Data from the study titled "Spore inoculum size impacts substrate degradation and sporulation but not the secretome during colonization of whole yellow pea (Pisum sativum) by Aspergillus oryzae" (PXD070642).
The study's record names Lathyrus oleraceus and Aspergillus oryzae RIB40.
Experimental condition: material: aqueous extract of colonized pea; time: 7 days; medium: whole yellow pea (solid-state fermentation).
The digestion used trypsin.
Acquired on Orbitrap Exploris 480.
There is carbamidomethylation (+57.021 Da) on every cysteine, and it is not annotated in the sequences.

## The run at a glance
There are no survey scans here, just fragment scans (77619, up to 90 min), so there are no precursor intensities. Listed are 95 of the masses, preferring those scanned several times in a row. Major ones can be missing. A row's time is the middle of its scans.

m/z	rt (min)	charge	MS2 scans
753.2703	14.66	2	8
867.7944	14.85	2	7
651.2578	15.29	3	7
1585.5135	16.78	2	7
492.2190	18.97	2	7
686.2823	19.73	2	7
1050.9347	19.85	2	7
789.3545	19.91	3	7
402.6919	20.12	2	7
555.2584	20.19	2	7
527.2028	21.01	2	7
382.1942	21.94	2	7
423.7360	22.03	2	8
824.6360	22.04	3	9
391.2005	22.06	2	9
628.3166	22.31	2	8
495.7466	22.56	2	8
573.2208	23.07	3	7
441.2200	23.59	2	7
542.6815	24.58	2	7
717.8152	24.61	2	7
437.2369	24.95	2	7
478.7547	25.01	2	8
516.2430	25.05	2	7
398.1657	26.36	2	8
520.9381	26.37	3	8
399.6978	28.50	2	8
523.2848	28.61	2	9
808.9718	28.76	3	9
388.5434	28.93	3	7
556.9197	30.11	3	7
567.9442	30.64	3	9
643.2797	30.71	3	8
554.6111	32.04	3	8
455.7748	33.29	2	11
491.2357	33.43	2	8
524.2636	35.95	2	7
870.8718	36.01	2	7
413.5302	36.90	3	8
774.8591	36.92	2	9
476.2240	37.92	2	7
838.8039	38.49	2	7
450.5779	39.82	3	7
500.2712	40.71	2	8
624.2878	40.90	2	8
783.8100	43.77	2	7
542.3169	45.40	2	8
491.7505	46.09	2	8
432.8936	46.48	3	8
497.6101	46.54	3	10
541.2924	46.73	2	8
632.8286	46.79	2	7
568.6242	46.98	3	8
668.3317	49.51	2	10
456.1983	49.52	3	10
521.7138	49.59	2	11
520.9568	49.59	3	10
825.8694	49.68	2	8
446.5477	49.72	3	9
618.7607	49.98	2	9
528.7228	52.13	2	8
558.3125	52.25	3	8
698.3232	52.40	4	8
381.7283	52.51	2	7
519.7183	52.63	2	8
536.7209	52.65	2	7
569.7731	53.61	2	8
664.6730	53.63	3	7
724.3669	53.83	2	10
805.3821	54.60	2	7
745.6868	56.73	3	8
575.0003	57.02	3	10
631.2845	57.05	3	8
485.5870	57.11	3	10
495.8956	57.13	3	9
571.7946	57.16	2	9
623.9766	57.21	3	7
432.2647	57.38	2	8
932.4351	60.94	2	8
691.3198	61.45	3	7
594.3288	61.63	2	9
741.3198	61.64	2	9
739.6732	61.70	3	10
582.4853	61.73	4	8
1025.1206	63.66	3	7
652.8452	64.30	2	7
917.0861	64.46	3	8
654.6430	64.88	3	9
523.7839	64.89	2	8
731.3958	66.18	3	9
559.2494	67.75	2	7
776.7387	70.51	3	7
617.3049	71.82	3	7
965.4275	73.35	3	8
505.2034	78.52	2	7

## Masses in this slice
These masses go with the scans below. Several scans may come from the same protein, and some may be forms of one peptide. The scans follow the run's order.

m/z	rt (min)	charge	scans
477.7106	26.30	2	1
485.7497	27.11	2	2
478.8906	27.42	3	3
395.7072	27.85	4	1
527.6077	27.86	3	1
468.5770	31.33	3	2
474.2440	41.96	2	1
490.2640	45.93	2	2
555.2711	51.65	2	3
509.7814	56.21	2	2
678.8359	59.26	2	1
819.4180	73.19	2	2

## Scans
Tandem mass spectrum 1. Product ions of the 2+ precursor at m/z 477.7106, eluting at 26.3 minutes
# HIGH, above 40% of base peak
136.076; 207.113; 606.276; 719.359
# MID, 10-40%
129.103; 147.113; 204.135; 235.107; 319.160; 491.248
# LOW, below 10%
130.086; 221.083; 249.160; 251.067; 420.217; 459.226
Best hit: no confident match

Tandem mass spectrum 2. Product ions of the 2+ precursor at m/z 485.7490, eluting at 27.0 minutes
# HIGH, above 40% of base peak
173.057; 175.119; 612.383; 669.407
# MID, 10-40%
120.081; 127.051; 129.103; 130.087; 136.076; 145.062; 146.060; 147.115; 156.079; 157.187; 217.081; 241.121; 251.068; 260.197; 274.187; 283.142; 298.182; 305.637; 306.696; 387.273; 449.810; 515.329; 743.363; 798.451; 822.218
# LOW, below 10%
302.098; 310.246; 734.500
Best hit: GDEGPQIVR
Conf.: 0.99
Source protein: DNA, SC111 (AO090701000336, Q2U8Q4)
Peak assignments:
669.407: y(6)
612.383: y(5)
175.119: y(1)
173.057: b(2)
274.187: y(2)
306.696: y(5)²⁺
145.062: a(2)
387.273: y(3)
798.451: y(7)
298.182: y(5)-NH3²⁺
283.142: internal GPQ
515.329: y(4)
302.098: b(3)

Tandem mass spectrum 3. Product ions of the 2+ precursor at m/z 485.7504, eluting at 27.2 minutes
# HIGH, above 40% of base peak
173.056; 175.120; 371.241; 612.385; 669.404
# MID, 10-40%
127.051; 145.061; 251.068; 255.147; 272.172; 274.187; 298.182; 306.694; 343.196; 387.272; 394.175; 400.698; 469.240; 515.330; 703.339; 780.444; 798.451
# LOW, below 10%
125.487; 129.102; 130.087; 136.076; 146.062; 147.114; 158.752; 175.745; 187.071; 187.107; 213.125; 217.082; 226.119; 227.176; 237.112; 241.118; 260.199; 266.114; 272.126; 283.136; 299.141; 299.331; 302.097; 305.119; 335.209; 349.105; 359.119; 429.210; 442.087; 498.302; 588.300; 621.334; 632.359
Same precursor as scan 2 and at about the same time. The peaks in common include that scan's y(1), y(2), y(3), y(4), y(5), y(5)²⁺, y(6) and y(7).
Best hit: GDEGPQIVR
Conf.: 0.99
Source protein: DNA, SC111 (AO090701000336, Q2U8Q4)
Peak assignments:
669.404: y(6)
612.385: y(5)
175.120: y(1)
173.056: b(2)
306.694: y(5)²⁺
274.187: y(2)
387.272: y(3)
798.451: y(7)
145.061: a(2)
515.330: y(4)
780.444: y(7)-H2O
298.182: y(5)-NH3²⁺
302.097: b(3)
187.071: internal EG
226.119: internal PQ
359.119: b(4)
335.209: y(6)²⁺
498.302: y(4)-NH3

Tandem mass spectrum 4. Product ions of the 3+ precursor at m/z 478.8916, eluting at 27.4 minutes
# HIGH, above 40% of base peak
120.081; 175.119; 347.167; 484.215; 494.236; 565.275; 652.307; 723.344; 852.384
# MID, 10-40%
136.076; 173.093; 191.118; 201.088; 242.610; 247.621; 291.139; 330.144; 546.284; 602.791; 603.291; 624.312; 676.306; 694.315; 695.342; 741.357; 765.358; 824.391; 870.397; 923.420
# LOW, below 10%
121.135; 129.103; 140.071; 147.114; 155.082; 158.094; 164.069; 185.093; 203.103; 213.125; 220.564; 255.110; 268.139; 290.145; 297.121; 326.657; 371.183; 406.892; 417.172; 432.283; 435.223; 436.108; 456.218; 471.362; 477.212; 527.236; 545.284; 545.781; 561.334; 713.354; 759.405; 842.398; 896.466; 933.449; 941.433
Best hit: ETDRPAAEAFGDR
Conf.: 0.99
Source protein: DNA, SC111 (AO090701000336, Q2U8Q4)
Peak assignments:
494.236: y(4)
347.167: y(3)
120.081: Imm-F
565.275: y(5)
484.215: b(4)-H2O
175.119: y(1)
723.344: b(7)-H2O
652.307: b(6)-H2O
852.384: b(8)-H2O
247.621: y(4)²⁺
870.397: b(8)
694.315: y(6)
741.357: b(7)
603.291: y(11)²⁺ M+1
602.791: y(11)²⁺
173.093: internal AE-CO
201.088: internal AE
330.144: y(3)-NH3
676.306: y(6)-H2O
242.610: b(4)-H2O²⁺
923.420: b(9)-H2O
765.358: y(7)
291.139: b(5)-H2O²⁺
477.212: y(4)-NH3
842.398: a(8)
941.433: b(9)
203.103: a(2)
371.183: b(7)²⁺
933.449: y(9)
326.657: b(6)-H2O²⁺
545.284: y(10)²⁺
290.145: y(2)
158.094: y(1)-NH3

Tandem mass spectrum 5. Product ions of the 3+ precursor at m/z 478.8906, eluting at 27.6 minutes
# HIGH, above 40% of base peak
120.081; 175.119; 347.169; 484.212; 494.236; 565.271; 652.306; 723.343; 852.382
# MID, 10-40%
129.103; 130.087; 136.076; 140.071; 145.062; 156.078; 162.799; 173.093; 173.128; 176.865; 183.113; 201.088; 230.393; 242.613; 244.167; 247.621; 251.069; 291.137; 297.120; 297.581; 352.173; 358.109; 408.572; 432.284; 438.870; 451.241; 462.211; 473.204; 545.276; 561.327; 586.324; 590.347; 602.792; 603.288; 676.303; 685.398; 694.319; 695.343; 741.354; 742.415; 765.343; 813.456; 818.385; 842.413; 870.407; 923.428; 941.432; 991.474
Same precursor as scan 4 and at about the same time. Recurring here: scan 4's y(3), y(4), y(4)²⁺, y(5), y(6), y(7), y(10)²⁺ and y(11)²⁺.
Best hit: ETDRPAAEAFGDR
Conf.: 0.99
Source protein: DNA, SC111 (AO090701000336, Q2U8Q4)
Peak assignments:
120.081: Imm-F
494.236: y(4)
347.169: y(3)
565.271: y(5)
484.212: b(4)-H2O
175.119: y(1)
723.343: b(7)-H2O
652.306: b(6)-H2O
852.382: b(8)-H2O
247.621: y(4)²⁺
694.319: y(6)
741.354: b(7)
870.407: b(8)
923.428: b(9)-H2O
602.792: y(11)²⁺
545.276: y(10)²⁺
676.303: y(6)-H2O
242.613: b(4)-H2O²⁺
765.343: y(7)
941.432: b(9)
818.385: y(8)-H2O
201.088: internal AE
291.137: b(5)-H2O²⁺
462.211: b(9)-H2O²⁺
173.093: internal AE-CO

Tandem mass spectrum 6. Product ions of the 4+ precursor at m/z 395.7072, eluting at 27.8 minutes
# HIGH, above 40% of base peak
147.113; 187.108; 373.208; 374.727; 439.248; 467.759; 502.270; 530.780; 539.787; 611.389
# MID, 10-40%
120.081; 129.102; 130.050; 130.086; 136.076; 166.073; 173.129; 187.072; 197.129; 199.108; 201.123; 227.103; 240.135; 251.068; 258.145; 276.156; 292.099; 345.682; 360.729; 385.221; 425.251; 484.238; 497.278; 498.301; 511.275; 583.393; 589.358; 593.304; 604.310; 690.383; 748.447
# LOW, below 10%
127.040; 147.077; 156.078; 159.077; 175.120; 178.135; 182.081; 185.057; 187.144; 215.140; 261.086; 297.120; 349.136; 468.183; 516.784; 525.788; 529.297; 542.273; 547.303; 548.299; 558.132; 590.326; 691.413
Best hit: IRDILHEGSGEPEK
Conf.: 0.99
Source protein: DNA, SC111 (AO090701000336, Q2U8Q4)
Peak assignments:
373.208: y(3)
187.108: y(3)²⁺
539.787: b(10)²⁺
502.270: b(9)-H2O²⁺
530.780: b(10)-H2O²⁺
439.248: b(7)²⁺
467.759: b(8)²⁺
611.389: b(5)
147.113: y(1)
374.727: b(6)²⁺
258.145: y(2)-H2O
129.102: y(1)-H2O
199.108: internal EP-CO
130.086: y(1)-NH3
511.275: b(9)²⁺
227.103: internal EP
748.447: b(6)
276.156: y(2)
484.238: y(4)-H2O
604.310: b(11)²⁺
498.301: b(4)
583.393: a(5)
385.221: b(3)
187.072: internal EG
159.077: internal EG-CO

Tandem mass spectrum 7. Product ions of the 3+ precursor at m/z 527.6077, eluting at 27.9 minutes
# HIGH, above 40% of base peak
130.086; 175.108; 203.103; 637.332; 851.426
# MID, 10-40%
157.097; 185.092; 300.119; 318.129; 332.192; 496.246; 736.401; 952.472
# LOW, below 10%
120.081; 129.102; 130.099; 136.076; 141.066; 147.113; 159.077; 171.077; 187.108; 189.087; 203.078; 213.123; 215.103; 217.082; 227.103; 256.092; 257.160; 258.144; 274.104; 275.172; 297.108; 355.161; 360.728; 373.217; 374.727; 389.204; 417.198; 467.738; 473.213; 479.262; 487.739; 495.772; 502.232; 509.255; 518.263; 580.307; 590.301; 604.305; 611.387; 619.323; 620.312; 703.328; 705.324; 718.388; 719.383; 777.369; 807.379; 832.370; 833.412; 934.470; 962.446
Best hit: IRDILHEGSGEPEK picked at isotope +1
Conf.: 0.70
Source protein: DNA, SC111 (AO090701000336, Q2U8Q4), if the peptide is right
Peak assignments:
130.086: y(1)-NH3
147.113: y(1)
187.108: y(3)²⁺
129.102: y(1)-H2O
611.387: b(5)
604.305: b(11)²⁺
374.727: b(6)²⁺
703.328: y(7)
258.144: y(2)-H2O
832.370: y(8)

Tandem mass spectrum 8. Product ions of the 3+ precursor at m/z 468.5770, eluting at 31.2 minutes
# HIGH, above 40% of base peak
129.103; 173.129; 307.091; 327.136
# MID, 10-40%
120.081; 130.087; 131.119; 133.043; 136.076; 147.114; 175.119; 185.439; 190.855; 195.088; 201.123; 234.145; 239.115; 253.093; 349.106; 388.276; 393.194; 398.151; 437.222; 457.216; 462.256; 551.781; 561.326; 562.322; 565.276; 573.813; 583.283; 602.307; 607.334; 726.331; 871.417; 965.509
Best hit: TVTHSGPYVDISK
Conf.: 0.99
Source protein: DNA, SC111 (AO090701000336, Q2U8Q4)
Peak assignments:
173.129: a(2)
129.103: y(1)-H2O
234.145: y(2)
239.115: internal TH
147.114: y(1)
462.256: y(4)
561.326: y(5)
130.087: y(1)-NH3
965.509: y(9)
136.076: Imm-Y
583.283: b(6)
201.123: b(2)
551.781: y(10)²⁺
565.276: b(6)-H2O
602.307: y(11)²⁺

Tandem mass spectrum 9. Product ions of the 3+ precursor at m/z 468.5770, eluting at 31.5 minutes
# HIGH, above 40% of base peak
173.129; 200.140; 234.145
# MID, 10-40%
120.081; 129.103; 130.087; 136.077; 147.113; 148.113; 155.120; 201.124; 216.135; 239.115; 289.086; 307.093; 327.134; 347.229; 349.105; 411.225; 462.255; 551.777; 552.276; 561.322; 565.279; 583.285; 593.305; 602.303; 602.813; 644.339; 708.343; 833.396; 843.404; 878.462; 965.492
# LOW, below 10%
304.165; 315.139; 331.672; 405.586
The same precursor as scan 8 and at about the same time. Shared peaks include that scan's b(6), y(1), y(2), y(4), y(5), y(9), y(10)²⁺ and y(11)²⁺.
Best hit: TVTHSGPYVDISK
Conf.: 0.99
Source protein: DNA, SC111 (AO090701000336, Q2U8Q4)
Peak assignments:
173.129: a(2)
234.145: y(2)
239.115: internal TH
462.255: y(4)
147.113: y(1)
136.077: Imm-Y
561.322: y(5)
593.305: y(11)-H2O²⁺
347.229: y(3)
201.124: b(2)
129.103: y(1)-H2O
965.492: y(9)
878.462: y(8)
602.303: y(11)²⁺
130.087: y(1)-NH3
583.285: b(6)
565.279: b(6)-H2O
552.276: y(10)²⁺ M+1
216.135: y(2)-H2O
843.404: b(8)
411.225: y(7)²⁺
551.777: y(10)²⁺
331.672: b(7)-H2O²⁺

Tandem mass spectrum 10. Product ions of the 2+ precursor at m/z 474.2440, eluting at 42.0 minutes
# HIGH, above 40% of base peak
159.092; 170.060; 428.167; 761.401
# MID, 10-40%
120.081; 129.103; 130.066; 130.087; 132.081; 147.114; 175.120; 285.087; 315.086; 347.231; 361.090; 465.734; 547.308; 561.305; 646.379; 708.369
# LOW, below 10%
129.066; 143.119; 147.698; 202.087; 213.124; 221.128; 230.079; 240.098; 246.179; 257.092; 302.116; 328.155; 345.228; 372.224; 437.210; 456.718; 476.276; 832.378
Best hit: WDVAETVK
Conf.: 0.99
Source protein: DNA, SC111 (AO090701000336, Q2U8Q4)
Peak assignments:
159.092: Imm-W
761.401: y(7)
646.379: y(6)
465.734: precursor-NH3²⁺
147.114: y(1)
129.103: y(1)-H2O
547.308: y(5)
130.087: y(1)-NH3
347.231: y(3)
246.179: y(2)
476.276: y(4)
302.116: b(2)

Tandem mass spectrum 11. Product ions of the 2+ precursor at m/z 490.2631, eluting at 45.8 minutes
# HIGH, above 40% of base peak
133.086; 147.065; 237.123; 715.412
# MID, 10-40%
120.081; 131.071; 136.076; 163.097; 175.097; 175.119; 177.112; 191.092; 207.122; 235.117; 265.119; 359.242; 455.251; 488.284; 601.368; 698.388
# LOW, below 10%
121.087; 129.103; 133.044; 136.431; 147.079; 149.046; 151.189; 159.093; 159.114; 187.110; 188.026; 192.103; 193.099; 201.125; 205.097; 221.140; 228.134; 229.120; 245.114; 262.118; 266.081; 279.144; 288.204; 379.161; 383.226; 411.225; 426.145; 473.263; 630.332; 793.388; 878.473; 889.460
Best hit: TYNLEALR
Conf.: 0.99
Source protein: DNA, SC111 (AO090701000336, Q2U8Q4)
Peak assignments:
237.123: a(2)
715.412: y(6)
136.076: Imm-Y
601.368: y(5)
488.284: y(4)
265.119: b(2)
698.388: y(6)-NH3
175.119: y(1)
359.242: y(3)
379.161: b(3)
228.134: internal NL
878.473: y(7)
288.204: y(2)

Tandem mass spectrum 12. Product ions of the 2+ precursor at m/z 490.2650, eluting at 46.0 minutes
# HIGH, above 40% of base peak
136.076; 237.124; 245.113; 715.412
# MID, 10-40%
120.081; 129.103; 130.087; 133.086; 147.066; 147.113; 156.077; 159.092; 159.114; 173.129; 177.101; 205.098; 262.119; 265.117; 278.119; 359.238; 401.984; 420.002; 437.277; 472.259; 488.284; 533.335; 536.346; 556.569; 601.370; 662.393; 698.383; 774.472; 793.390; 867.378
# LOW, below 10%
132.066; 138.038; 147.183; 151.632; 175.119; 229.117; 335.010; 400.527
The same precursor as scan 11 and at about the same time. Shared peaks include that scan's b(2), y(1), y(3), y(4), y(5) and y(6).
Best hit: TYNLEALR
Conf.: 0.98
Source protein: DNA, SC111 (AO090701000336, Q2U8Q4)
Peak assignments:
715.412: y(6)
237.124: a(2)
136.076: Imm-Y
488.284: y(4)
601.370: y(5)
698.383: y(6)-NH3
359.238: y(3)
265.117: b(2)
175.119: y(1)

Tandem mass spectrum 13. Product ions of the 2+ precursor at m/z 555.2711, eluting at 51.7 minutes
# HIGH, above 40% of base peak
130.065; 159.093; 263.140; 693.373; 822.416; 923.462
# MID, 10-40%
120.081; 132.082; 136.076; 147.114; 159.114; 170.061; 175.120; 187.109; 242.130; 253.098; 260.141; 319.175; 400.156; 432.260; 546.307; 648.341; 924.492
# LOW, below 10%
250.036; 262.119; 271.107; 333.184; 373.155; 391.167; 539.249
Best hit: WTEFNIGSR
Conf.: 0.99
Source protein: DNA, SC111 (AO090701000336, Q2U8Q4)
Peak assignments:
159.093: Imm-W
822.416: y(7)
923.462: y(8)
693.373: y(6)
546.307: y(5)
120.081: Imm-F
319.175: y(3)
432.260: y(4)
175.120: y(1)
260.141: a(2)
262.119: internal FN
373.155: internal EFN-H2O
391.167: internal EFN

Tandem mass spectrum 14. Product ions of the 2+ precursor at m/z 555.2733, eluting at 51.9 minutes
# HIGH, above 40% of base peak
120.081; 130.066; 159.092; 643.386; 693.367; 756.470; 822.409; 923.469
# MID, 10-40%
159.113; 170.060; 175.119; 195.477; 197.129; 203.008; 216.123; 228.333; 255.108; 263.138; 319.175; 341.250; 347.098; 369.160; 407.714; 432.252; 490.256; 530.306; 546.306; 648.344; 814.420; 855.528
The same precursor as scan 13 and at about the same time. The peaks in common include that scan's y(1), y(3), y(4), y(5), y(6), y(7) and y(8).
Best hit: WTEFNIGSR
Conf.: 0.99
Source protein: DNA, SC111 (AO090701000336, Q2U8Q4)
Peak assignments:
923.469: y(8)
159.092: Imm-W
822.409: y(7)
693.367: y(6)
120.081: Imm-F
175.119: y(1)
319.175: y(3)
432.252: y(4)
546.306: y(5)

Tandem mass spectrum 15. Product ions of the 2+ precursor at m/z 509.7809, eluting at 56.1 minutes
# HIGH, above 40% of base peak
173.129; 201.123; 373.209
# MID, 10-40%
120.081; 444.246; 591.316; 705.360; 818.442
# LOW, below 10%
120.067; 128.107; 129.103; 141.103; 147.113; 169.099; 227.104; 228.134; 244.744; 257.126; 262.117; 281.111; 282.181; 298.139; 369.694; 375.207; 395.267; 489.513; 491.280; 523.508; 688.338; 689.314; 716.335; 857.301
Best hit: SLLNFAPEK
Conf.: 0.99
Source protein: DNA, SC111 (AO090701000336, Q2U8Q4)
Peak assignments:
173.129: a(2)
373.209: y(3)
201.123: b(2)
818.442: y(7)
705.360: y(6)
591.316: y(5)
444.246: y(4)
120.081: Imm-F
228.134: internal LN
141.103: internal AP-CO
147.113: y(1)
227.104: internal PE
298.139: internal APE
262.117: internal NF
688.338: y(6)-NH3
129.103: y(1)-H2O
169.099: internal AP

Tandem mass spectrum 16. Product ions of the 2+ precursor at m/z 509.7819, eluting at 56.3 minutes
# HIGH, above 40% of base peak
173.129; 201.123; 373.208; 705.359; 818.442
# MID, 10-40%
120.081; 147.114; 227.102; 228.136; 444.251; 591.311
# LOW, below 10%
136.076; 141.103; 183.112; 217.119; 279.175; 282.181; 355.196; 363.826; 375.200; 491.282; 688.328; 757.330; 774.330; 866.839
Same precursor as scan 15 and at about the same time. Shared peaks include that scan's b(2), y(1), y(3), y(4), y(5), y(6) and y(7).
Best hit: SLLNFAPEK
Conf.: 0.99
Source protein: DNA, SC111 (AO090701000336, Q2U8Q4)
Peak assignments:
173.129: a(2)
373.208: y(3)
818.442: y(7)
201.123: b(2)
705.359: y(6)
120.081: Imm-F
444.251: y(4)
591.311: y(5)
147.114: y(1)
227.102: internal PE
228.136: internal LN
688.328: y(6)-NH3
355.196: y(3)-H2O
183.112: b(2)-H2O

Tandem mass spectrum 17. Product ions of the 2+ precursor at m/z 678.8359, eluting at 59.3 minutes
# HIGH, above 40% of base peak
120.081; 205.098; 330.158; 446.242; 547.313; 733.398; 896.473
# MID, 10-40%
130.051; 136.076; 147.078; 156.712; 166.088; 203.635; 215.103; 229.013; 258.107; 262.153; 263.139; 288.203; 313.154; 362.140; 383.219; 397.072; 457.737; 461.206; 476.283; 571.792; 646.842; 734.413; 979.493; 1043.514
Best hit: VDVM[+15.9949]YWATISR
Conf.: 0.99
Source protein: DNA, SC111 (AO090701000336, Q2U8Q4)
Peak assignments:
896.473: y(7)
733.398: y(6)
547.313: y(5)
461.206: b(4)
476.283: y(4)
1043.514: y(8)
215.103: b(2)
646.842: precursor-CH4SO²⁺
571.792: y(9)²⁺
136.076: Imm-Y
362.140: internal DVM[+15.9949]
262.153: y(2)

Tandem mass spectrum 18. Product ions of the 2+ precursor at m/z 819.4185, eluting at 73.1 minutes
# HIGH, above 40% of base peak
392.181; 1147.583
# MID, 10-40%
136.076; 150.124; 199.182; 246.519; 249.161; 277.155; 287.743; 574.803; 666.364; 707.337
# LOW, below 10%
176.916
Best hit: IYDVPNNGVWSFVK
Conf.: 0.90
Source protein: DNA, SC111 (AO090701000336, Q2U8Q4)
Peak assignments:
392.181: b(3)
1147.583: y(10)
249.161: a(2)
136.076: Imm-Y
277.155: b(2)
666.364: y(5)

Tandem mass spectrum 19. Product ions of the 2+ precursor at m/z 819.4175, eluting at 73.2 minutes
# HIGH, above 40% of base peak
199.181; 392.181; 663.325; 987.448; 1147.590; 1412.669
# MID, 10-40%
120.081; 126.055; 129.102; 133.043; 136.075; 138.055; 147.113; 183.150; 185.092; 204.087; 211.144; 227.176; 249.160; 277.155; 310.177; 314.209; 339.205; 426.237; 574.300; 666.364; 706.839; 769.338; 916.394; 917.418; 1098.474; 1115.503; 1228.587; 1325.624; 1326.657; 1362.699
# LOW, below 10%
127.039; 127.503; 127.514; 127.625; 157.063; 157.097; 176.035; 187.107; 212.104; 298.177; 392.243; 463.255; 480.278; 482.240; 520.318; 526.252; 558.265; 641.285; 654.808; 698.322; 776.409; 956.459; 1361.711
Same precursor as scan 18 and at about the same time. Shared peaks include scan 18's b(2), b(3), y(5) and y(10).
Best hit: IYDVPNNGVWSFVK
Conf.: 0.90
Source protein: DNA, SC111 (AO090701000336, Q2U8Q4)
Peak assignments:
392.181: b(3)
1147.590: y(10)
249.160: a(2)
136.075: Imm-Y
277.155: b(2)
120.081: Imm-F
666.364: y(5)
574.300: y(10)²⁺
147.113: y(1)
129.102: y(1)-H2O
463.255: y(4)-NH3
480.278: y(4)
482.240: internal PNNGV

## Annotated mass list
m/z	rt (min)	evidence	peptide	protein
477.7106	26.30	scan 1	not assigned	-
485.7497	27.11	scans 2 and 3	GDEGPQIVR	DNA, SC111 (Q2U8Q4)
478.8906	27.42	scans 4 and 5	ETDRPAAEAFGDR	DNA, SC111 (Q2U8Q4)
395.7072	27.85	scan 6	IRDILHEGSGEPEK	DNA, SC111 (Q2U8Q4)
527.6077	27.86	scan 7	IRDILHEGSGEPEK picked at isotope +1 (uncertain)	DNA, SC111 (Q2U8Q4), if the peptide is right
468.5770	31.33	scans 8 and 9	TVTHSGPYVDISK	DNA, SC111 (Q2U8Q4)
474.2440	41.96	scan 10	WDVAETVK	DNA, SC111 (Q2U8Q4)
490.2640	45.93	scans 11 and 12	TYNLEALR	DNA, SC111 (Q2U8Q4)
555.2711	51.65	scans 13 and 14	WTEFNIGSR	DNA, SC111 (Q2U8Q4)
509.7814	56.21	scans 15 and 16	SLLNFAPEK	DNA, SC111 (Q2U8Q4)
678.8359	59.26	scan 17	VDVM[+15.9949]YWATISR	DNA, SC111 (Q2U8Q4)
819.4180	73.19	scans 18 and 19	IYDVPNNGVWSFVK	DNA, SC111 (Q2U8Q4)

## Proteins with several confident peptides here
- Scans 2, 3, 4, 5, 6, 8, 9, 10, 11, 12, 13, 14, 15, 16, 17, 18 and 19: 10 peptides of DNA, SC111 (AO090701000336, Q2U8Q4). These scans cover residues 78-85, 231-244, 269-279, 300-330, 335-343, 350-357 and 416-442 of its 493 residues. Scan 7 may belong here too.